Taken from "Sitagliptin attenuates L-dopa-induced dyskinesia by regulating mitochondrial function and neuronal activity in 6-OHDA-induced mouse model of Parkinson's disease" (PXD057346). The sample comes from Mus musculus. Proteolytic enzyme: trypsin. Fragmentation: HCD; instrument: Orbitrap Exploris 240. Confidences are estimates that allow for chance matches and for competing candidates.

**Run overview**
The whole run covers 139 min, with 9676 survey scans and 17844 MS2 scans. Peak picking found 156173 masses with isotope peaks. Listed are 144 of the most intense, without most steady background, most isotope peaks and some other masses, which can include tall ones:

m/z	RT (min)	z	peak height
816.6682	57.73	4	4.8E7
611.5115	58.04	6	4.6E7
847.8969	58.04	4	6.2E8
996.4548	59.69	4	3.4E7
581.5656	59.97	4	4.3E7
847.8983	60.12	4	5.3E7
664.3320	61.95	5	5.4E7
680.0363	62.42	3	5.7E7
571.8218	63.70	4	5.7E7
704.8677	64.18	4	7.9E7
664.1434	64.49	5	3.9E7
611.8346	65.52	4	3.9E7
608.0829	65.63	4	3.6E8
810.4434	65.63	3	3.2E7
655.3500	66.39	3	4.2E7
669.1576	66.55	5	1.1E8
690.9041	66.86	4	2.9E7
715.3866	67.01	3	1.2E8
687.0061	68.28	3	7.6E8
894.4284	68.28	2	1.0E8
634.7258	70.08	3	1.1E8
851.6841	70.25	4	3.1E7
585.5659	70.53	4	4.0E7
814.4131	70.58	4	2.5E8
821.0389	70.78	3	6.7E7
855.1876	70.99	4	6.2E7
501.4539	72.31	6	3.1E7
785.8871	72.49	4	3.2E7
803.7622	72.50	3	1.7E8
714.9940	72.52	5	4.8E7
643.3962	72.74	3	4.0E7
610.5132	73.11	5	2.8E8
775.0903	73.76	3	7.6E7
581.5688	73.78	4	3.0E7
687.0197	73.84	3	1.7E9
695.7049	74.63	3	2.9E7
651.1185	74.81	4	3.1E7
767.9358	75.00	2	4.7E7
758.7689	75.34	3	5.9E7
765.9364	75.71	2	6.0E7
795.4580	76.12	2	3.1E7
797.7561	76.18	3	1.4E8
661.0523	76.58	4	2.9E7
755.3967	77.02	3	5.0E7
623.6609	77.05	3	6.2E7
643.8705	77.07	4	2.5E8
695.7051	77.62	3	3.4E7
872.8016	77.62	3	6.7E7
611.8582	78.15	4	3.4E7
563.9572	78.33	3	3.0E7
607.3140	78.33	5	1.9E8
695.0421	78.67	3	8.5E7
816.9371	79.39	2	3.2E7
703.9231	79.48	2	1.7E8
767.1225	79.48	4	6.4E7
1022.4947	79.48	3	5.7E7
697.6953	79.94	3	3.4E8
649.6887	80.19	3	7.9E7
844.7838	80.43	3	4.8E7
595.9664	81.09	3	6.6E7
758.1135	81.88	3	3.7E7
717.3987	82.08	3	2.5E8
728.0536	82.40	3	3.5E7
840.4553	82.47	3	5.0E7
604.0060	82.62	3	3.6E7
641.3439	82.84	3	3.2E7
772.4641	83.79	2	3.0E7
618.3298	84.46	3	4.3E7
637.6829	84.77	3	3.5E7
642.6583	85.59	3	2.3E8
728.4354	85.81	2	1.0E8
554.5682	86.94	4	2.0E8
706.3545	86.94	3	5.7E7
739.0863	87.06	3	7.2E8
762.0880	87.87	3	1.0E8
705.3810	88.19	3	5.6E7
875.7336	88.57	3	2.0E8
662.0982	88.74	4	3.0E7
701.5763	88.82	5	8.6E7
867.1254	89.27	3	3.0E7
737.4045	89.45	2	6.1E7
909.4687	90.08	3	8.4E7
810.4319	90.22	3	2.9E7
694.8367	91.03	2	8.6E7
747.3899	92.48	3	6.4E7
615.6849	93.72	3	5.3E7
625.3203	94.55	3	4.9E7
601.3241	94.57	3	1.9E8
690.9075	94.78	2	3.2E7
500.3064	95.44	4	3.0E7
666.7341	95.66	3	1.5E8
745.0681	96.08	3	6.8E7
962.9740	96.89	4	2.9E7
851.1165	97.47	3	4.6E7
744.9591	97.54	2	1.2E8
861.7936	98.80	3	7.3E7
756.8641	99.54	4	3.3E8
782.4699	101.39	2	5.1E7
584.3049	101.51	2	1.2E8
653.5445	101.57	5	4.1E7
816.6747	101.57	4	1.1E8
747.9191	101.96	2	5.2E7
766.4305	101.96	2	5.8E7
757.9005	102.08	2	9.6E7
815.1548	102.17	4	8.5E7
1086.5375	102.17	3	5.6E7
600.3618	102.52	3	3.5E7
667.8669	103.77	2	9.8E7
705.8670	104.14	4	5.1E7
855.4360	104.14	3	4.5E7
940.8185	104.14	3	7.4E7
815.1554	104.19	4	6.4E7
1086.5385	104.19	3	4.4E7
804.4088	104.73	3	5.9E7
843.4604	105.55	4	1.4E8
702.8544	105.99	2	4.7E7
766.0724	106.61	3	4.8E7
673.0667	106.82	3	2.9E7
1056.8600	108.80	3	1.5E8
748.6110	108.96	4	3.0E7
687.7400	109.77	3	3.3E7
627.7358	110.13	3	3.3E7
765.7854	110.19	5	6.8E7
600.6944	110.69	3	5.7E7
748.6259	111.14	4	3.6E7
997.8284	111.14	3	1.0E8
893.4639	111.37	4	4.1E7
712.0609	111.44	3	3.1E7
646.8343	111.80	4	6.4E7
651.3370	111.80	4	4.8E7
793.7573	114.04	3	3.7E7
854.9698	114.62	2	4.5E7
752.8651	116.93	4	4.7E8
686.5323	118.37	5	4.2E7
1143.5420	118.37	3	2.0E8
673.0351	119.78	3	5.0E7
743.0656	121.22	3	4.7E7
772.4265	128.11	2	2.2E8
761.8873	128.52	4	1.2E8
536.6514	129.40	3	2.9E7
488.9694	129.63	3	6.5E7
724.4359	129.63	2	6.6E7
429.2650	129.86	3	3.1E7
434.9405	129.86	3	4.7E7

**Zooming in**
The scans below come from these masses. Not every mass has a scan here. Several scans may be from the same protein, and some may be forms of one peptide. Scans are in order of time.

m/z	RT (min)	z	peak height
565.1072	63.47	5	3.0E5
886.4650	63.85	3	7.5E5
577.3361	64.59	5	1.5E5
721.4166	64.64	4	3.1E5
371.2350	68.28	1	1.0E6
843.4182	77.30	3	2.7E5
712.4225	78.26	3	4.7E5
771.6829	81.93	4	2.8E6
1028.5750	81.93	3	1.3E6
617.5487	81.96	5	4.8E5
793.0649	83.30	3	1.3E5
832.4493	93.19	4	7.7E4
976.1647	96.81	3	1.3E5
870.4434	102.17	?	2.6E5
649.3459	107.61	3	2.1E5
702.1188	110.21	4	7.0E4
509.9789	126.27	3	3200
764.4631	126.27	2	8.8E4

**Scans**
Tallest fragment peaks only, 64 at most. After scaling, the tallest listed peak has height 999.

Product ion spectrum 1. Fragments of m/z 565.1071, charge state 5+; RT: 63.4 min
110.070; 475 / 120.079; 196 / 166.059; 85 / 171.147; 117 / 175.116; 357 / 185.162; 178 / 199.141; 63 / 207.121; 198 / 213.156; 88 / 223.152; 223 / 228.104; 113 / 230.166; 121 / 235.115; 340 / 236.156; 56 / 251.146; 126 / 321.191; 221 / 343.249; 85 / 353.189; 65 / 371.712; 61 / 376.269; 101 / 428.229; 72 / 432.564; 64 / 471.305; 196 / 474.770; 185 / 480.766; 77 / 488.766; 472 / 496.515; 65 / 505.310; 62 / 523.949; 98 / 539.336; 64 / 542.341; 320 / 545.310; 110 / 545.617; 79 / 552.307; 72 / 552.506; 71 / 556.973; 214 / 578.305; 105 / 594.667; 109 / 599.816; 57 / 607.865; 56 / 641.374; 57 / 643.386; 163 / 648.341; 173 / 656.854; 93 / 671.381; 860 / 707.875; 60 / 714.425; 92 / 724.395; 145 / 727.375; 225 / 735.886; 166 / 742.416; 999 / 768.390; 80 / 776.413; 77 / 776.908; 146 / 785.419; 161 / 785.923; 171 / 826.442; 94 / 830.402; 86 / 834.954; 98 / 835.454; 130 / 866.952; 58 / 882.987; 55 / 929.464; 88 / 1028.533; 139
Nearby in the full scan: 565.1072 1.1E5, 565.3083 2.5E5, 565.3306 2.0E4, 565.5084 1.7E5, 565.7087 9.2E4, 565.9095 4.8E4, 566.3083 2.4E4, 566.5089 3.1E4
Peptide candidates:
  (tmt)-LQAEAPHIVVGTPGRVFDM(ox)LNRR (90%)
Matched peaks:
110.070; 475 "imm. H" / 120.079; 196 "imm. F" / 166.059; 85 "none" / 171.147; 117 "internal VV-CO" / 175.116; 357 "y1" / 185.162; 178 "internal IV-CO" / 199.141; 63 "internal VV" / 207.121; 198 "internal PH-CO" / 213.156; 88 "internal IV" / 223.152; 223 "internal HI-CO" / 228.104; 113 "none" / 230.166; 121 "cleaved tag" / 235.115; 340 "internal PH" / 236.156; 56 "none" / 251.146; 126 "internal HI" / 321.191; 221 "y5-CH4SO 2+" / 343.249; 85 "b1" / 353.189; 65 "y5 2+" / 371.712; 61 "none" / 376.269; 101 "none" / 428.229; 72 "y3-NH3" / 432.564; 64 "none" / 471.305; 196 "b2" / 474.770; 185 "none" / 480.766; 77 "none" / 488.766; 472 "b7 2+" / 496.515; 65 "none" / 505.310; 62 "none" / 523.949; 98 "none" / 539.336; 64 "none" / 542.341; 320 "b3" / 545.310; 110 "b8 2+" / 545.617; 79 "none" / 552.307; 72 "prec-CH4SO 5+" / 552.506; 71 "prec-CH4SO 5+ M+1" / 556.973; 214 "none" / 578.305; 105 "y15 3+" / 594.667; 109 "none" / 599.816; 57 "none" / 607.865; 56 "none" / 641.374; 57 "y5-CH4SO" / 643.386; 163 "a4" / 648.341; 173 "none" / 656.854; 93 "none" / 671.381; 860 "b4" / 707.875; 60 "none" / 714.425; 92 "a5" / 724.395; 145 "none" / 727.375; 225 "none" / 735.886; 166 "none" / 742.416; 999 "b5" / 768.390; 80 "none" / 776.413; 77 "none" / 776.908; 146 "none" / 785.419; 161 "none" / 785.923; 171 "none" / 826.442; 94 "none" / 830.402; 86 "none" / 834.954; 98 "y15-CH4SO 2+" / 835.454; 130 "y15-CH4SO 2+ M+1" / 866.952; 58 "y15 2+" / 882.987; 55 "none" / 929.464; 88 "none" / 1028.533; 139 "none"

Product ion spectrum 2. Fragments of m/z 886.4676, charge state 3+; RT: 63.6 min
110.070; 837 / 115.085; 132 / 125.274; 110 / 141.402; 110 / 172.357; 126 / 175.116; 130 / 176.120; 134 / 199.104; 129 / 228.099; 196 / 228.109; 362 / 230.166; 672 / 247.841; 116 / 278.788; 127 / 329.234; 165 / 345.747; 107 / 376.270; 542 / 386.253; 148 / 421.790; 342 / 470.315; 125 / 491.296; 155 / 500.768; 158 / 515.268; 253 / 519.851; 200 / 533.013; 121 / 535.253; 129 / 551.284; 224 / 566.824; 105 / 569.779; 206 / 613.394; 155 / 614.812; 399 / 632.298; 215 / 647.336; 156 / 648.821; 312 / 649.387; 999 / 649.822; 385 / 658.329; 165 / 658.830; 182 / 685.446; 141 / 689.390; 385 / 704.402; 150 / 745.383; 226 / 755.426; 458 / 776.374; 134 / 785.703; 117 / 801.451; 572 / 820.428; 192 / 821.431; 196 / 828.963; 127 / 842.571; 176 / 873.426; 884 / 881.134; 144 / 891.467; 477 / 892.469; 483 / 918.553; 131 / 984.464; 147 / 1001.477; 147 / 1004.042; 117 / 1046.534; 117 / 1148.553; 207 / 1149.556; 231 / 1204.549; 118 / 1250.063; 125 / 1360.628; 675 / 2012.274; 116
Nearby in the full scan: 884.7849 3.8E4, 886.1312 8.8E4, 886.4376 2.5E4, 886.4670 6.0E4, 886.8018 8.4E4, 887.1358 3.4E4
Peptide candidates:
  (tmt)-VGVK(tmt)PVGSDPDFQPELSGAGSR (99%)
Matched peaks:
110.070; 837 "none" / 115.085; 132 "none" / 125.274; 110 "none" / 141.402; 110 "none" / 172.357; 126 "none" / 175.116; 130 "y1" / 176.120; 134 "none" / 199.104; 129 "none" / 228.099; 196 "none" / 228.109; 362 "none" / 230.166; 672 "cleaved tag" / 247.841; 116 "none" / 278.788; 127 "none" / 329.234; 165 "b1" / 345.747; 107 "none" / 376.270; 542 "none" / 386.253; 148 "b2" / 421.790; 342 "b4 2+" / 470.315; 125 "b5 2+" / 491.296; 155 "none" / 500.768; 158 "none" / 515.268; 253 "none" / 519.851; 200 "b6 2+" / 533.013; 121 "none" / 535.253; 129 "none" / 551.284; 224 "none" / 566.824; 105 "none" / 569.779; 206 "none" / 613.394; 155 "none" / 614.812; 399 "none" / 632.298; 215 "y12 2+" / 647.336; 156 "y7" / 648.821; 312 "none" / 649.387; 999 "b9 2+" / 649.822; 385 "none" / 658.329; 165 "none" / 658.830; 182 "none" / 685.446; 141 "none" / 689.390; 385 "none" / 704.402; 150 "none" / 745.383; 226 "none" / 755.426; 458 "b11 2+" / 776.374; 134 "y8" / 785.703; 117 "none" / 801.451; 572 "none" / 820.428; 192 "none" / 821.431; 196 "none" / 828.963; 127 "b12 2+" / 842.571; 176 "b4" / 873.426; 884 "y9" / 881.134; 144 "none" / 891.467; 477 "none" / 892.469; 483 "none" / 918.553; 131 "none" / 984.464; 147 "y10-NH3" / 1001.477; 147 "y10" / 1004.042; 117 "none" / 1046.534; 117 "none" / 1148.553; 207 "y11" / 1149.556; 231 "y11 M+1" / 1204.549; 118 "none" / 1250.063; 125 "none" / 1360.628; 675 "y13" / 2012.274; 116 "none"
Probable co-eluting peptide: (tmt)-SSLATMAHAQSLVEAQPNVDK(tmt) [z=3] - y1 376.27, y2 491.30, b5 689.39, y4 704.40, y5 801.45, b6 820.43, b7 891.47

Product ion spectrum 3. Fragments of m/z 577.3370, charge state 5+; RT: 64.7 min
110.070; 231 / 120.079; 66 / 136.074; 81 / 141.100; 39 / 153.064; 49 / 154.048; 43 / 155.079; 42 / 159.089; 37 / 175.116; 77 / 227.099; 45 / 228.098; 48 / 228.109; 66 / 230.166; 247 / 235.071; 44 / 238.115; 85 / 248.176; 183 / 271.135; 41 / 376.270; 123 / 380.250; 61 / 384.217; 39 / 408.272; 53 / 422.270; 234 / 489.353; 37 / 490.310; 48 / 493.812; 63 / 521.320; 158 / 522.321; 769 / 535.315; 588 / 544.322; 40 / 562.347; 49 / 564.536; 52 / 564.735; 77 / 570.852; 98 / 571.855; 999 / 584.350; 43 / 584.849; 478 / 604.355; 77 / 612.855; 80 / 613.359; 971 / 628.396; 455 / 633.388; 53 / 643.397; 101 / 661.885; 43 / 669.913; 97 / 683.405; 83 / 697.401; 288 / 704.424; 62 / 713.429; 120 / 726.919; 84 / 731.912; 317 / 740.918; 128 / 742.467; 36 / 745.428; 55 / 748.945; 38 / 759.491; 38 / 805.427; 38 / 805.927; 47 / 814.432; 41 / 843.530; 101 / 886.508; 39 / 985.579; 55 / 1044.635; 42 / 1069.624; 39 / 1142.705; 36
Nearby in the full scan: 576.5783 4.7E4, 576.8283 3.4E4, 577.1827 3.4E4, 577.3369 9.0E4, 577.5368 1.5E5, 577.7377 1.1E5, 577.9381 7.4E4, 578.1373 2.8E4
Peptide candidates:
  (tmt)-QK(tmt)QPEVGPASM(ox)IVGNLVAGK(tmt)R (99%)
Matched peaks:
110.070; 231 "none" / 120.079; 66 "none" / 136.074; 81 "none" / 141.100; 39 "none" / 153.064; 49 "none" / 154.048; 43 "none" / 155.079; 42 "internal GP" / 159.089; 37 "none" / 175.116; 77 "y1" / 227.099; 45 "internal PE" / 228.098; 48 "none" / 228.109; 66 "none" / 230.166; 247 "cleaved tag" / 235.071; 44 "internal SM(ox)" / 238.115; 85 "none" / 248.176; 183 "none" / 271.135; 41 "internal VGN" / 376.270; 123 "none" / 380.250; 61 "y5 2+" / 384.217; 39 "internal IVGN" / 408.272; 53 "none" / 422.270; 234 "b3 2+" / 489.353; 37 "none" / 490.310; 48 "none" / 493.812; 63 "y7 2+" / 521.320; 158 "none" / 522.321; 769 "y8 2+" / 535.315; 588 "b5 2+" / 544.322; 40 "none" / 562.347; 49 "none" / 564.536; 52 "prec-CH4SO 5+" / 564.735; 77 "prec-CH4SO 5+ M+1" / 570.852; 98 "none" / 571.855; 999 "y9 2+" / 584.350; 43 "none" / 584.849; 478 "b6 2+" / 604.355; 77 "b7-H2O 2+" / 612.855; 80 "none" / 613.359; 971 "b7 2+" / 628.396; 455 "y10 2+" / 633.388; 53 "none" / 643.397; 101 "y4-NH3" / 661.885; 43 "b8 2+" / 669.913; 97 "none" / 683.405; 83 "none" / 697.401; 288 "b9 2+" / 704.424; 62 "none" / 713.429; 120 "y12-CH4SO 2+" / 726.919; 84 "none" / 731.912; 317 "b10-H2O 2+" / 740.918; 128 "b10 2+" / 742.467; 36 "y5-NH3" / 745.428; 55 "y12 2+" / 748.945; 38 "none" / 759.491; 38 "y5" / 805.427; 38 "b11-H2O 2+" / 805.927; 47 "b11-NH3 2+" / 814.432; 41 "b11 2+" / 843.530; 101 "b3" / 886.508; 39 "none" / 985.579; 55 "none" / 1044.635; 42 "none" / 1069.624; 39 "b5" / 1142.705; 36 "y9"

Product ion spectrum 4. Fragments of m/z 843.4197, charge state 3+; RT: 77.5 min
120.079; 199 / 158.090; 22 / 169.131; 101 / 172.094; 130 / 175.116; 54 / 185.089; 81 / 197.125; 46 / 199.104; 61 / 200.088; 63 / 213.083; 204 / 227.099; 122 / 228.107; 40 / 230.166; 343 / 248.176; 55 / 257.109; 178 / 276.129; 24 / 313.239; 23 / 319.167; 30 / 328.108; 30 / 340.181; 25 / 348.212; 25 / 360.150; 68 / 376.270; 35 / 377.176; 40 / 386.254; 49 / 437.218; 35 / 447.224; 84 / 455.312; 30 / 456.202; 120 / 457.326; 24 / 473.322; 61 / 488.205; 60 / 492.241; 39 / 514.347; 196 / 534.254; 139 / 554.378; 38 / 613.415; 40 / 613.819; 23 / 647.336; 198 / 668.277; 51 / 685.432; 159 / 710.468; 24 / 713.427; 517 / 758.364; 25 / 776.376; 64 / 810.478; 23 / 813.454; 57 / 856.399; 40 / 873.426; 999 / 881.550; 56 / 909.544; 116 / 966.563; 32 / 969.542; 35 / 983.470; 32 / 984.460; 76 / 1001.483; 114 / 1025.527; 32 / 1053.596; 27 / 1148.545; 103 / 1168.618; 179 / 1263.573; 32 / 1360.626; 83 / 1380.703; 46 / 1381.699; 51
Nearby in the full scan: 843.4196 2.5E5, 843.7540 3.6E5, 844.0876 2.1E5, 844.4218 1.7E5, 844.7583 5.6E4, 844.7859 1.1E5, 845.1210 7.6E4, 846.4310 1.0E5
Against scan 2, the neutral mass is about 129.14 Da lighter. Shared peaks include that scan's b2, y1, y7, y8, y9, y10, y11 and y13. Shifted by that mass: that scan's b4 to 713.43.
Peptide candidates:
  (tmt)-VGVK(succ)PVGSDPDFQPELSGAGSR (90%)
Matched peaks:
120.079; 199 "imm. F" / 158.090; 22 "y1-NH3" / 169.131; 101 "internal PV-CO" / 172.094; 130 "none" / 175.116; 54 "y1" / 185.089; 81 "internal DP-CO" / 197.125; 46 "internal PV" / 199.104; 61 "internal PE-CO" / 200.088; 63 "none" / 213.083; 204 "internal DP" / 227.099; 122 "internal PE" / 228.107; 40 "none" / 230.166; 343 "cleaved tag" / 248.176; 55 "none" / 257.109; 178 "none" / 276.129; 24 "internal FQ" / 313.239; 23 "none" / 319.167; 30 "y3" / 328.108; 30 "internal DPD" / 340.181; 25 "internal PEL" / 348.212; 25 "b4-H2O 2+" / 360.150; 68 "internal PDF" / 376.270; 35 "none" / 377.176; 40 "none" / 386.254; 49 "b2" / 437.218; 35 "y9 2+" / 447.224; 84 "y5" / 455.312; 30 "none" / 456.202; 120 "internal PVGSD" / 457.326; 24 "a3" / 473.322; 61 "none" / 488.205; 60 "internal PDFQ" / 492.241; 39 "y10-H2O 2+" / 514.347; 196 "none" / 534.254; 139 "y6" / 554.378; 38 "none" / 613.415; 40 "none" / 613.819; 23 "none" / 647.336; 198 "y7" / 668.277; 51 "none" / 685.432; 159 "a4" / 710.468; 24 "none" / 713.427; 517 "b4" / 758.364; 25 "y8-H2O" / 776.376; 64 "y8" / 810.478; 23 "b5" / 813.454; 57 "none" / 856.399; 40 "y9-NH3" / 873.426; 999 "y9" / 881.550; 56 "a6" / 909.544; 116 "b6" / 966.563; 32 "b7" / 969.542; 35 "none" / 983.470; 32 "y10-H2O" / 984.460; 76 "y10-NH3" / 1001.483; 114 "y10" / 1025.527; 32 "none" / 1053.596; 27 "b8" / 1148.545; 103 "y11" / 1168.618; 179 "b9" / 1263.573; 32 "y12" / 1360.626; 83 "y13" / 1380.703; 46 "b11" / 1381.699; 51 "b11 M+1"

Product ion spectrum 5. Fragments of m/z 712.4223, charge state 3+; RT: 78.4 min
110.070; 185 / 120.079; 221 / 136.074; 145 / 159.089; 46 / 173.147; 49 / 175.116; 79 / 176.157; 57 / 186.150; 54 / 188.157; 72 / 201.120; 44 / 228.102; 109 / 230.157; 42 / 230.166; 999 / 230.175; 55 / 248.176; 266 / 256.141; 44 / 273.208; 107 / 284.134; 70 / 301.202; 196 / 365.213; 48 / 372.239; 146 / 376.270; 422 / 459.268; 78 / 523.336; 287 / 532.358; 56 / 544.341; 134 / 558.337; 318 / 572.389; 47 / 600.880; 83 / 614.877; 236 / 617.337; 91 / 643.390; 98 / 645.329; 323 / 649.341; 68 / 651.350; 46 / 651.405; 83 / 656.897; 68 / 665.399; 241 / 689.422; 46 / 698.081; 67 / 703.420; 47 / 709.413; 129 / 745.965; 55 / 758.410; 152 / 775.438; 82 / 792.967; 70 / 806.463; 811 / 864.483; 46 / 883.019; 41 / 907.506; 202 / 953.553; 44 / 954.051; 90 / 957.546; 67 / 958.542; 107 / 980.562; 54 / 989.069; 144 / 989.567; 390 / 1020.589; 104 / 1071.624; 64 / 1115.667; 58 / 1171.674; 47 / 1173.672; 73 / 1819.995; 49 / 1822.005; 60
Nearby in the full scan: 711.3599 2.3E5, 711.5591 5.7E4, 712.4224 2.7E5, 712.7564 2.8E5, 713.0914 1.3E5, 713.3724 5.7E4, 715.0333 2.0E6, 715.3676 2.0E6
Peptide candidates:
  (tmt)-AASGEIK(tmt)LTPWFK(tmt) (99%)
Matched peaks:
110.070; 185 "none" / 120.079; 221 "imm. F" / 136.074; 145 "none" / 159.089; 46 "imm. W" / 173.147; 49 "none" / 175.116; 79 "none" / 176.157; 57 "none" / 186.150; 54 "none" / 188.157; 72 "none" / 201.120; 44 "none" / 228.102; 109 "none" / 230.157; 42 "none" / 230.166; 999 "cleaved tag" / 230.175; 55 "none" / 248.176; 266 "none" / 256.141; 44 "internal PW-CO" / 273.208; 107 "a1" / 284.134; 70 "internal PW" / 301.202; 196 "b1" / 365.213; 48 "none" / 372.239; 146 "b2" / 376.270; 422 "y1" / 459.268; 78 "b3" / 523.336; 287 "y2" / 532.358; 56 "none" / 544.341; 134 "none" / 558.337; 318 "b7 2+" / 572.389; 47 "internal K(tmt)LT" / 600.880; 83 "none" / 614.877; 236 "b8 2+" / 617.337; 91 "a5" / 643.390; 98 "none" / 645.329; 323 "b5" / 649.341; 68 "none" / 651.350; 46 "none" / 651.405; 83 "none" / 656.897; 68 "none" / 665.399; 241 "b9 2+" / 689.422; 46 "y7 2+" / 698.081; 67 "none" / 703.420; 47 "none" / 709.413; 129 "y3" / 745.965; 55 "y8 2+" / 758.410; 152 "b6" / 775.438; 82 "none" / 792.967; 70 "none" / 806.463; 811 "y4" / 864.483; 46 "none" / 883.019; 41 "none" / 907.506; 202 "y5" / 953.553; 44 "none" / 954.051; 90 "none" / 957.546; 67 "none" / 958.542; 107 "none" / 980.562; 54 "none" / 989.069; 144 "none" / 989.567; 390 "none" / 1020.589; 104 "y6" / 1071.624; 64 "none" / 1115.667; 58 "b7" / 1171.674; 47 "none" / 1173.672; 73 "none" / 1819.995; 49 "none" / 1822.005; 60 "none"

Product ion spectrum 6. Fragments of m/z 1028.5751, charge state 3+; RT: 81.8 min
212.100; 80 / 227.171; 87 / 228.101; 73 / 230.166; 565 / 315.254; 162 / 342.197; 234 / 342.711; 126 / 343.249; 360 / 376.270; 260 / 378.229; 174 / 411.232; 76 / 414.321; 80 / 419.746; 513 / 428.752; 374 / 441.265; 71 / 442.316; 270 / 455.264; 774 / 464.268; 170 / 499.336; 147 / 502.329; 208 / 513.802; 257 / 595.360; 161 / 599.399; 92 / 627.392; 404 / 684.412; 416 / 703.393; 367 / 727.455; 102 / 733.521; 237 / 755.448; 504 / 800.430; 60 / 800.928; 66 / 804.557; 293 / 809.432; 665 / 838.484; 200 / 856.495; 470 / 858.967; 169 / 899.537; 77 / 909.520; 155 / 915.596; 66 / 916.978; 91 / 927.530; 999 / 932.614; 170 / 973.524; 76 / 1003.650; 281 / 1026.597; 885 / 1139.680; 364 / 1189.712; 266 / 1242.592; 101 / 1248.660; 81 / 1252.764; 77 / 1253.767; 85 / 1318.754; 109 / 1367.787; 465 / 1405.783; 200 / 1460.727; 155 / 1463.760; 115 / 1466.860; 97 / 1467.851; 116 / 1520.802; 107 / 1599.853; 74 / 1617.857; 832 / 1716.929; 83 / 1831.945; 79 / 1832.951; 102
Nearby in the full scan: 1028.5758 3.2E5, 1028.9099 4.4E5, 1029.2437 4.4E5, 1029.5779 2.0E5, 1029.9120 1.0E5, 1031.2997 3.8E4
Peptide candidates:
  (tmt)-LVGQGATAVLLDVPDSEGEAQAK(tmt)K(tmt) (99%)
Matched peaks:
212.100; 80 "none" / 227.171; 87 "internal LL" / 228.101; 73 "none" / 230.166; 565 "cleaved tag" / 315.254; 162 "a1" / 342.197; 234 "internal LLD" / 342.711; 126 "none" / 343.249; 360 "b1" / 376.270; 260 "y1" / 378.229; 174 "none" / 411.232; 76 "none" / 414.321; 80 "a2" / 419.746; 513 "none" / 428.752; 374 "none" / 441.265; 71 "internal VLLD" / 442.316; 270 "b2" / 455.264; 774 "none" / 464.268; 170 "none" / 499.336; 147 "b3" / 502.329; 208 "y5 2+" / 513.802; 257 "none" / 595.360; 161 "y7 2+" / 599.399; 92 "a4" / 627.392; 404 "b4" / 684.412; 416 "b5" / 703.393; 367 "y9 2+" / 727.455; 102 "a6" / 733.521; 237 "y2" / 755.448; 504 "b6" / 800.430; 60 "y11-H2O 2+" / 800.928; 66 "y11-H2O 2+ M+1" / 804.557; 293 "y3" / 809.432; 665 "y11 2+" / 838.484; 200 "b7-H2O" / 856.495; 470 "b7" / 858.967; 169 "y12 2+" / 899.537; 77 "a8" / 909.520; 155 "b8-H2O" / 915.596; 66 "y4-NH3" / 916.978; 91 "none" / 927.530; 999 "b8" / 932.614; 170 "y4" / 973.524; 76 "none" / 1003.650; 281 "y5" / 1026.597; 885 "b9" / 1139.680; 364 "b10" / 1189.712; 266 "y7" / 1242.592; 101 "none" / 1248.660; 81 "none" / 1252.764; 77 "b11" / 1253.767; 85 "b11 M+1" / 1318.754; 109 "y8" / 1367.787; 465 "b12" / 1405.783; 200 "y9" / 1460.727; 155 "none" / 1463.760; 115 "none" / 1466.860; 97 "b13" / 1467.851; 116 "none" / 1520.802; 107 "y10" / 1599.853; 74 "y11-H2O" / 1617.857; 832 "y11" / 1716.929; 83 "y12" / 1831.945; 79 "y13" / 1832.951; 102 "y13 M+1"

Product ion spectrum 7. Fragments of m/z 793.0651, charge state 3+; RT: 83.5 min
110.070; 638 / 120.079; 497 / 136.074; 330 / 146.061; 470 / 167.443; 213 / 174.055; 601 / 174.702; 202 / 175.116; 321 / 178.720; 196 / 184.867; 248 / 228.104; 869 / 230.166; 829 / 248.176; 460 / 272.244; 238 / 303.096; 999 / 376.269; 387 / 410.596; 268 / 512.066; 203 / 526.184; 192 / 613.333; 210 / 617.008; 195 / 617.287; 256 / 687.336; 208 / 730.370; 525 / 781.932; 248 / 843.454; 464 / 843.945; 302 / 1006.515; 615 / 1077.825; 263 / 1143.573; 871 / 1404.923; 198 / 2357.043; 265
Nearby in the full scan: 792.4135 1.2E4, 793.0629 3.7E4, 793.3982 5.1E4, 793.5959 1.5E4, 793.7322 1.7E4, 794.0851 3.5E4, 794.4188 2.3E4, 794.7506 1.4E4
Peptide candidates:
  (ac)-MELFQAK(tmt)DHYILQQGER (99%)
Matched peaks:
110.070; 638 "imm. H" / 120.079; 497 "imm. F" / 136.074; 330 "imm. Y" / 146.061; 470 "a1" / 167.443; 213 "none" / 174.055; 601 "b1" / 174.702; 202 "none" / 175.116; 321 "y1" / 178.720; 196 "none" / 184.867; 248 "none" / 228.104; 869 "none" / 230.166; 829 "cleaved tag" / 248.176; 460 "none" / 272.244; 238 "none" / 303.096; 999 "b2" / 376.269; 387 "none" / 410.596; 268 "none" / 512.066; 203 "none" / 526.184; 192 "none" / 613.333; 210 "none" / 617.008; 195 "none" / 617.287; 256 "y5" / 687.336; 208 "none" / 730.370; 525 "y6" / 781.932; 248 "none" / 843.454; 464 "y7" / 843.945; 302 "y12 2+" / 1006.515; 615 "y8" / 1077.825; 263 "none" / 1143.573; 871 "y9" / 1404.923; 198 "none" / 2357.043; 265 "none"

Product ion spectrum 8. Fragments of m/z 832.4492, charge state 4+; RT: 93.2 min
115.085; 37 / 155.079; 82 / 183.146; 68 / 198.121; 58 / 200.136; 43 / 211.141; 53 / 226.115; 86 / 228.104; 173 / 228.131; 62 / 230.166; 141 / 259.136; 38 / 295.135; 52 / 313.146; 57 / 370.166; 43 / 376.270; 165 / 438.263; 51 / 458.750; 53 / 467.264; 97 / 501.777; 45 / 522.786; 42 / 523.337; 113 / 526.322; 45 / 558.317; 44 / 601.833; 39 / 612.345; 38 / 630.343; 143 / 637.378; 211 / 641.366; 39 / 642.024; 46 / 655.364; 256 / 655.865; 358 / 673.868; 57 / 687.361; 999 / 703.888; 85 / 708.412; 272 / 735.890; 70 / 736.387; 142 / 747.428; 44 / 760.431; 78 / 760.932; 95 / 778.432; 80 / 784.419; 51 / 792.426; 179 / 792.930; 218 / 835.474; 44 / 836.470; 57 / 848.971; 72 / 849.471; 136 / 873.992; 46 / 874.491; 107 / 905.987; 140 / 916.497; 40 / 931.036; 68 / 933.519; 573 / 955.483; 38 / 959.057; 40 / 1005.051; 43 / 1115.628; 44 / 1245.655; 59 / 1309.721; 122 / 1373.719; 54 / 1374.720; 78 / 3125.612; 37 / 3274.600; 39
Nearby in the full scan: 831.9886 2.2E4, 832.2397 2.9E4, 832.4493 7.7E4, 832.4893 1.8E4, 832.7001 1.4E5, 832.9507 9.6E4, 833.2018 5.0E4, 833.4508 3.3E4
Peptide candidates:
  (tmt)-IRM(ox)ENILSGNPLLNLTGPSQPQANFK(tmt) (99%)
Matched peaks:
115.085; 37 "none" / 155.079; 82 "internal GP" / 183.146; 68 "internal PL-CO" / 198.121; 58 "internal QP-CO" / 200.136; 43 "internal NI-CO" / 211.141; 53 "internal PL" / 226.115; 86 "internal QP" / 228.104; 173 "none" / 228.131; 62 "internal NI" / 230.166; 141 "cleaved tag" / 259.136; 38 "none" / 295.135; 52 "internal PSQ-H2O" / 313.146; 57 "internal PSQ" / 370.166; 43 "internal GPSQ" / 376.270; 165 "y1" / 438.263; 51 "internal NPLL" / 458.750; 53 "y6-NH3 2+" / 467.264; 97 "y6 2+" / 501.777; 45 "b6 2+" / 522.786; 42 "none" / 523.337; 113 "y2" / 526.322; 45 "none" / 558.317; 44 "b7 2+" / 601.833; 39 "b8 2+" / 612.345; 38 "none" / 630.343; 143 "b9 2+" / 637.378; 211 "y3" / 641.366; 39 "none" / 642.024; 46 "none" / 655.364; 256 "none" / 655.865; 358 "none" / 673.868; 57 "none" / 687.361; 999 "b10 2+" / 703.888; 85 "none" / 708.412; 272 "y4" / 735.890; 70 "b11 2+" / 736.387; 142 "none" / 747.428; 44 "none" / 760.431; 78 "none" / 760.932; 95 "none" / 778.432; 80 "none" / 784.419; 51 "none" / 792.426; 179 "b12 2+" / 792.930; 218 "b12 2+ M+1" / 835.474; 44 "none" / 836.470; 57 "y5" / 848.971; 72 "b13 2+" / 849.471; 136 "b13 2+ M+1" / 873.992; 46 "none" / 874.491; 107 "none" / 905.987; 140 "b14 2+" / 916.497; 40 "y6-NH3" / 931.036; 68 "none" / 933.519; 573 "y6" / 955.483; 38 "none" / 959.057; 40 "none" / 1005.051; 43 "none" / 1115.628; 44 "b7" / 1245.655; 59 "y9" / 1309.721; 122 "b10-CH4SO" / 1373.719; 54 "b10" / 1374.720; 78 "b10 M+1" / 3125.612; 37 "none" / 3274.600; 39 "none"

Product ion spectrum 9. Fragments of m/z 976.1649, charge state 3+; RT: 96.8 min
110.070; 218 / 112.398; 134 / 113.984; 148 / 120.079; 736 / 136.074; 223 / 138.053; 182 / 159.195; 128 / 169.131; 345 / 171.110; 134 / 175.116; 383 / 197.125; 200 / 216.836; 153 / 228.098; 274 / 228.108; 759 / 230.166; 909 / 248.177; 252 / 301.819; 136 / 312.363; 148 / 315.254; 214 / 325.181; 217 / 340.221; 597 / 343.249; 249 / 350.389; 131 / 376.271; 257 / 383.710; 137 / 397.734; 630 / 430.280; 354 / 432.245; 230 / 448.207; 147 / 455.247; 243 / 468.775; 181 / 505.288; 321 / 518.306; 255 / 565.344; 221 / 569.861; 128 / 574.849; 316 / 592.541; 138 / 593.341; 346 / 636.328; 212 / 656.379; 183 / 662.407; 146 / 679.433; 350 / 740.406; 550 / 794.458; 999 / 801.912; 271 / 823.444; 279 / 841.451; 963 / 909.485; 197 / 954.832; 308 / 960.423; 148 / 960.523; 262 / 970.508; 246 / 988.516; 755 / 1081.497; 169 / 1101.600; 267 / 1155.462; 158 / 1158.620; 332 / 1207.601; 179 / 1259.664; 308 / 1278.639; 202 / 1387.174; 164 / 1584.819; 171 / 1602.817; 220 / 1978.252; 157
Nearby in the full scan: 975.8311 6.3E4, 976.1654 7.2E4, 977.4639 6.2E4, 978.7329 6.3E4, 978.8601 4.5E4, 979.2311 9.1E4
Peptide candidates:
  (tmt)-ISYFTFIGTPVQATNM(ox)N(deam)DFK(tmt)R picked at isotope +1 (85%)
Matched peaks:
110.070; 218 "none" / 112.398; 134 "none" / 113.984; 148 "none" / 120.079; 736 "imm. F" / 136.074; 223 "imm. Y" / 138.053; 182 "none" / 159.195; 128 "none" / 169.131; 345 "internal PV-CO" / 171.110; 134 "internal IG" / 175.116; 383 "y1" / 197.125; 200 "internal PV" / 216.836; 153 "none" / 228.098; 274 "none" / 228.108; 759 "none" / 230.166; 909 "cleaved tag" / 248.177; 252 "none" / 301.819; 136 "none" / 312.363; 148 "none" / 315.254; 214 "a1" / 325.181; 217 "internal PVQ" / 340.221; 597 "y3 2+" / 343.249; 249 "b1" / 350.389; 131 "none" / 376.271; 257 "none" / 383.710; 137 "none" / 397.734; 630 "y4 2+" / 430.280; 354 "b2" / 432.245; 230 "none" / 448.207; 147 "none" / 455.247; 243 "y5 2+" / 468.775; 181 "none" / 505.288; 321 "none" / 518.306; 255 "none" / 565.344; 221 "a3" / 569.861; 128 "none" / 574.849; 316 "none" / 592.541; 138 "none" / 593.341; 346 "b3" / 636.328; 212 "none" / 656.379; 183 "none" / 662.407; 146 "y3-NH3" / 679.433; 350 "y3" / 740.406; 550 "b4" / 794.458; 999 "y4" / 801.912; 271 "none" / 823.444; 279 "b5-H2O" / 841.451; 963 "b5" / 909.485; 197 "y5" / 954.832; 308 "none" / 960.423; 148 "none" / 960.523; 262 "a6" / 970.508; 246 "b6-H2O" / 988.516; 755 "b6" / 1081.497; 169 "none" / 1101.600; 267 "b7" / 1155.462; 158 "none" / 1158.620; 332 "b8" / 1207.601; 179 "y8-CH4SO" / 1259.664; 308 "b9" / 1278.639; 202 "y9-CH4SO" / 1387.174; 164 "none" / 1584.819; 171 "none" / 1602.817; 220 "y12-CH4SO" / 1978.252; 157 "none"

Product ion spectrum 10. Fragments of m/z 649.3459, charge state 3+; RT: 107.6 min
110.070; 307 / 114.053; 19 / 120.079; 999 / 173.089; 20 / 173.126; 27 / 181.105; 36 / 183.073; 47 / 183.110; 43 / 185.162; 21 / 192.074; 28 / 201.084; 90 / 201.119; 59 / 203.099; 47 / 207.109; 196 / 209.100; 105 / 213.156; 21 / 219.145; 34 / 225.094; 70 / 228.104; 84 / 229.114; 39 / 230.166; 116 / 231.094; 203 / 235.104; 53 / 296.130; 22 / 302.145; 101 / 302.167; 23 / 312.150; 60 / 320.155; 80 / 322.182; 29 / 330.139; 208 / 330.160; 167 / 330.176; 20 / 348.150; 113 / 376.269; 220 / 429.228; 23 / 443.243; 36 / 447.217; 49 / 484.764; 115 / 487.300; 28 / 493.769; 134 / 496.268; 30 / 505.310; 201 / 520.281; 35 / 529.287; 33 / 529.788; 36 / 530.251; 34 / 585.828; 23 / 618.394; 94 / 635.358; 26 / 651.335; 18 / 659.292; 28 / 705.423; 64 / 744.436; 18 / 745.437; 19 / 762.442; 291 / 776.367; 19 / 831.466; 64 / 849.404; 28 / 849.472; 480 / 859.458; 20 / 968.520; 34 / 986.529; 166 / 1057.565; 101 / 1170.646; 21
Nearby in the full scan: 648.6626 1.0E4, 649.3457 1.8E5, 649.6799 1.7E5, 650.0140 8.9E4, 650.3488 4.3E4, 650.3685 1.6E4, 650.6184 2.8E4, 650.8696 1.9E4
Peptide candidates:
  (ac)-ASFVTEVLAHSGSLEK(tmt) (99%)
Matched peaks:
110.070; 307 "imm. H" / 114.053; 19 "b1" / 120.079; 999 "imm. F" / 173.089; 20 "a2" / 173.126; 27 "internal VT-CO" / 181.105; 36 "internal AH-CO" / 183.073; 47 "b2-H2O" / 183.110; 43 "internal VT-H2O" / 185.162; 21 "internal VL-CO" / 192.074; 28 "none" / 201.084; 90 "b2" / 201.119; 59 "internal VT" / 203.099; 47 "internal TE-CO" / 207.109; 196 "internal SF-CO" / 209.100; 105 "internal AH" / 213.156; 21 "internal VL" / 219.145; 34 "none" / 225.094; 70 "internal HS" / 228.104; 84 "none" / 229.114; 39 "internal EV" / 230.166; 116 "cleaved tag" / 231.094; 203 "internal TE" / 235.104; 53 "internal SF" / 296.130; 22 "internal AHS" / 302.145; 101 "none" / 302.167; 23 "none" / 312.150; 60 "internal VTE-H2O" / 320.155; 80 "a3" / 322.182; 29 "internal LAH" / 330.139; 208 "b3-H2O" / 330.160; 167 "internal VTE" / 330.176; 20 "none" / 348.150; 113 "b3" / 376.269; 220 "y1" / 429.228; 23 "internal VTEV" / 443.243; 36 "internal TEVL" / 447.217; 49 "b4" / 484.764; 115 "y7-H2O 2+" / 487.300; 28 "y2-H2O" / 493.769; 134 "y7 2+" / 496.268; 30 "none" / 505.310; 201 "y2" / 520.281; 35 "y8-H2O 2+" / 529.287; 33 "y8 2+" / 529.788; 36 "y8 2+ M+1" / 530.251; 34 "b5-H2O" / 585.828; 23 "y9 2+" / 618.394; 94 "y3" / 635.358; 26 "y10 2+" / 651.335; 18 "none" / 659.292; 28 "b6-H2O" / 705.423; 64 "y4" / 744.436; 18 "y5-H2O" / 745.437; 19 "none" / 762.442; 291 "y5" / 776.367; 19 "b7" / 831.466; 64 "y6-H2O" / 849.404; 28 "none" / 849.472; 480 "y6" / 859.458; 20 "none" / 968.520; 34 "y7-H2O" / 986.529; 166 "y7" / 1057.565; 101 "y8" / 1170.646; 21 "y9"

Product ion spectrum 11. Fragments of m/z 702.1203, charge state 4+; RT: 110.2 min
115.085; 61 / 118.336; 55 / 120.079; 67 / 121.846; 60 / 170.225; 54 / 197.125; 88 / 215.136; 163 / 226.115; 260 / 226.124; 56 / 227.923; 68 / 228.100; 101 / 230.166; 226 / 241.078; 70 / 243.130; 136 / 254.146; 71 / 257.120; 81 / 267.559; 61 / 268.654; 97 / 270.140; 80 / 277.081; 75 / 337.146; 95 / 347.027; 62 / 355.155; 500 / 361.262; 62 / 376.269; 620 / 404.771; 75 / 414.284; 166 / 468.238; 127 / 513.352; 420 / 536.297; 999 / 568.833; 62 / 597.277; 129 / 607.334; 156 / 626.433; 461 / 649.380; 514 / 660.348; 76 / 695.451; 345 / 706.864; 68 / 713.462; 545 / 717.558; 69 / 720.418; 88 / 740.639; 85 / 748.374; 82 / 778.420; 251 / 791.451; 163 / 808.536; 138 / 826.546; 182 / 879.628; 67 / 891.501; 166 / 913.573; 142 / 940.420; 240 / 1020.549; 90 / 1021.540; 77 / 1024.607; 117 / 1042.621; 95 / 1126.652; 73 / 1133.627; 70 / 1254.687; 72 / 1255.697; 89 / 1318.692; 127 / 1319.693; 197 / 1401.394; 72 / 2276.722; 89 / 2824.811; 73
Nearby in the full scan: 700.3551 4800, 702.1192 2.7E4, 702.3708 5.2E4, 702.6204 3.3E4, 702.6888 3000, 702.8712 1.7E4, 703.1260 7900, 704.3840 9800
Peptide candidates:
  (tmt)-IAVLSLSEM(ox)EPQELELELC(cam)K(tmt) (99%)
Matched peaks:
115.085; 61 "none" / 118.336; 55 "none" / 120.079; 67 "none" / 121.846; 60 "none" / 170.225; 54 "none" / 197.125; 88 "none" / 215.136; 163 "internal EL-CO" / 226.115; 260 "internal PQ" / 226.124; 56 "none" / 227.923; 68 "none" / 228.100; 101 "none" / 230.166; 226 "cleaved tag" / 241.078; 70 "none" / 243.130; 136 "internal EL" / 254.146; 71 "none" / 257.120; 81 "none" / 267.559; 61 "none" / 268.654; 97 "y2 2+" / 270.140; 80 "none" / 277.081; 75 "internal EM(ox)" / 337.146; 95 "internal EPQ-H2O" / 347.027; 62 "none" / 355.155; 500 "internal EPQ" / 361.262; 62 "none" / 376.269; 620 "y1" / 404.771; 75 "none" / 414.284; 166 "b2" / 468.238; 127 "internal PQEL" / 513.352; 420 "b3" / 536.297; 999 "y2" / 568.833; 62 "none" / 597.277; 129 "internal PQELE" / 607.334; 156 "none" / 626.433; 461 "b4" / 649.380; 514 "y3" / 660.348; 76 "none" / 695.451; 345 "b5-H2O" / 706.864; 68 "none" / 713.462; 545 "b5" / 717.558; 69 "none" / 720.418; 88 "none" / 740.639; 85 "none" / 748.374; 82 "none" / 778.420; 251 "y4" / 791.451; 163 "none" / 808.536; 138 "b6-H2O" / 826.546; 182 "b6" / 879.628; 67 "none" / 891.501; 166 "y5" / 913.573; 142 "b7" / 940.420; 240 "none" / 1020.549; 90 "y6" / 1021.540; 77 "none" / 1024.607; 117 "b8-H2O" / 1042.621; 95 "b8" / 1126.652; 73 "none" / 1133.627; 70 "y7" / 1254.687; 72 "b10-CH4SO" / 1255.697; 89 "b10-CH4SO M+1" / 1318.692; 127 "b10" / 1319.693; 197 "b10 M+1" / 1401.394; 72 "none" / 2276.722; 89 "none" / 2824.811; 73 "none"

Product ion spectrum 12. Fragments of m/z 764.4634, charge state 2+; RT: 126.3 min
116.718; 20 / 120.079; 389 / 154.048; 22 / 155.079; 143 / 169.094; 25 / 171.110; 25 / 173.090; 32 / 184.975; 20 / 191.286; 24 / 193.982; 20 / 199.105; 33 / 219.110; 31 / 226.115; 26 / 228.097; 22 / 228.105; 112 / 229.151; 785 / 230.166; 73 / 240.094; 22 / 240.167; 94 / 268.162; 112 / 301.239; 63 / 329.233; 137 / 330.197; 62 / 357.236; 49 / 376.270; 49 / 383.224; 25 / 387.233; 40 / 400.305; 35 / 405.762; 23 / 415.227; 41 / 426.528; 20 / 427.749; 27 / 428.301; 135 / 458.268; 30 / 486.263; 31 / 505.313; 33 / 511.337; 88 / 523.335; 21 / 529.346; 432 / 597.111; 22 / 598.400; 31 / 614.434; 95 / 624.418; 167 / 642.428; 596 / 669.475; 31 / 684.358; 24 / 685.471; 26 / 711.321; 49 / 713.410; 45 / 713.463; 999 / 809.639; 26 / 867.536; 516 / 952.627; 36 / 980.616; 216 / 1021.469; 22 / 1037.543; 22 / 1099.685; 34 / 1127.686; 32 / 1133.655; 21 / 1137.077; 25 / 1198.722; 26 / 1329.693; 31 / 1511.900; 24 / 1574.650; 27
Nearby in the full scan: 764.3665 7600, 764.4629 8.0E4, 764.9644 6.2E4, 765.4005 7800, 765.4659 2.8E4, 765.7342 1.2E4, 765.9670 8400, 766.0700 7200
Peptide candidates:
  (tmt)-VVTIAPGLFATPL (99%)
Matched peaks:
116.718; 20 "none" / 120.079; 389 "imm. F" / 154.048; 22 "none" / 155.079; 143 "internal PG" / 169.094; 25 "internal AP" / 171.110; 25 "internal GL" / 173.090; 32 "internal AT" / 184.975; 20 "none" / 191.286; 24 "none" / 193.982; 20 "none" / 199.105; 33 "internal TP" / 219.110; 31 "internal FA" / 226.115; 26 "internal APG" / 228.097; 22 "none" / 228.105; 112 "none" / 229.151; 785 "y2" / 230.166; 73 "cleaved tag" / 240.094; 22 "none" / 240.167; 94 "none" / 268.162; 112 "internal PGL" / 301.239; 63 "a1" / 329.233; 137 "b1" / 330.197; 62 "y3" / 357.236; 49 "none" / 376.270; 49 "none" / 383.224; 25 "y4-H2O" / 387.233; 40 "none" / 400.305; 35 "a2" / 405.762; 23 "none" / 415.227; 41 "internal PGLF" / 426.528; 20 "none" / 427.749; 27 "none" / 428.301; 135 "b2" / 458.268; 30 "none" / 486.263; 31 "internal PGLFA" / 505.313; 33 "none" / 511.337; 88 "b3-H2O" / 523.335; 21 "none" / 529.346; 432 "b3" / 597.111; 22 "none" / 598.400; 31 "none" / 614.434; 95 "a4" / 624.418; 167 "b4-H2O" / 642.428; 596 "b4" / 669.475; 31 "none" / 684.358; 24 "none" / 685.471; 26 "a5" / 711.321; 49 "none" / 713.410; 45 "none" / 713.463; 999 "b5" / 809.639; 26 "none" / 867.536; 516 "b7" / 952.627; 36 "a8" / 980.616; 216 "b8" / 1021.469; 22 "none" / 1037.543; 22 "none" / 1099.685; 34 "a9" / 1127.686; 32 "b9" / 1133.655; 21 "none" / 1137.077; 25 "none" / 1198.722; 26 "b10" / 1329.693; 31 "none" / 1511.900; 24 "none" / 1574.650; 27 "none"

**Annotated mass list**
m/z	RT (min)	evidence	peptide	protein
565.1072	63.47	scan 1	(tmt)-LQAEAPHIVVGTPGRVFDM(ox)LNRR	Eif4a2
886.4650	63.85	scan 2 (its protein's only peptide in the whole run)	(tmt)-VGVK(tmt)PVGSDPDFQPELSGAGSR	Txnl1 (rests on one peptide)
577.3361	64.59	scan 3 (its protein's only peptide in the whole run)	(tmt)-QK(tmt)QPEVGPASM(ox)IVGNLVAGK(tmt)R	Dip2a (rests on one peptide)
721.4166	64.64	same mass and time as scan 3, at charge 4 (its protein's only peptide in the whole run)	(tmt)-QK(tmt)QPEVGPASM(ox)IVGNLVAGK(tmt)R	Dip2a (rests on one peptide)
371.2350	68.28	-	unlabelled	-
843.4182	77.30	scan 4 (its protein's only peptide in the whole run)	(tmt)-VGVK(succ)PVGSDPDFQPELSGAGSR	Txnl1 (rests on one peptide)
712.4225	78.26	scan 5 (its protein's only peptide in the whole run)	(tmt)-AASGEIK(tmt)LTPWFK(tmt)	Idi1 (rests on one peptide)
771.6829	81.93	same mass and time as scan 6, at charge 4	(tmt)-LVGQGATAVLLDVPDSEGEAQAK(tmt)K(tmt)	Hsd17b10
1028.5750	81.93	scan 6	(tmt)-LVGQGATAVLLDVPDSEGEAQAK(tmt)K(tmt)	Hsd17b10
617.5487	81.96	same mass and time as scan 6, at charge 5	(tmt)-LVGQGATAVLLDVPDSEGEAQAK(tmt)K(tmt)	Hsd17b10
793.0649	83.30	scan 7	(ac)-MELFQAK(tmt)DHYILQQGER	Inpp5f
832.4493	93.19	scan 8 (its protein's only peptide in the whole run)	(tmt)-IRM(ox)ENILSGNPLLNLTGPSQPQANFK(tmt)	Cwc15 (rests on one peptide)
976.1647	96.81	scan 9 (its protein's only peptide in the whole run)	(tmt)-ISYFTFIGTPVQATNM(ox)N(deam)DFK(tmt)R picked at isotope +1	Txnl1 (rests on one peptide)
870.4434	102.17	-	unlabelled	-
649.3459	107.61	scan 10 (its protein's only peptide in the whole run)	(ac)-ASFVTEVLAHSGSLEK(tmt)	Zw10 (rests on one peptide)
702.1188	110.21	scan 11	(tmt)-IAVLSLSEM(ox)EPQELELELC(cam)K(tmt)	Inpp5f
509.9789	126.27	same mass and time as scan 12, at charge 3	(tmt)-VVTIAPGLFATPL	Hsd17b10
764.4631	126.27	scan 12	(tmt)-VVTIAPGLFATPL	Hsd17b10

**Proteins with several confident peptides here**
- Scans 2, 4 and 9: 2 peptides of Thioredoxin-like protein 1 (Txnl1, Q8CDN6). These scans cover residues 2-23 and 260-280 of its 289 residues.
- Scans 6 and 12: 2 peptides of 3-hydroxyacyl-CoA dehydrogenase type-2 (Hsd17b10, A2AFQ2). These scans cover residues 30-53 and 203-215 of its 271 residues.
- Scans 7 and 11: 2 peptides of Phosphatidylinositide phosphatase SAC2 (Inpp5f, Q8CDA1). These scans cover residues 1-17 and 89-108 of its 1132 residues.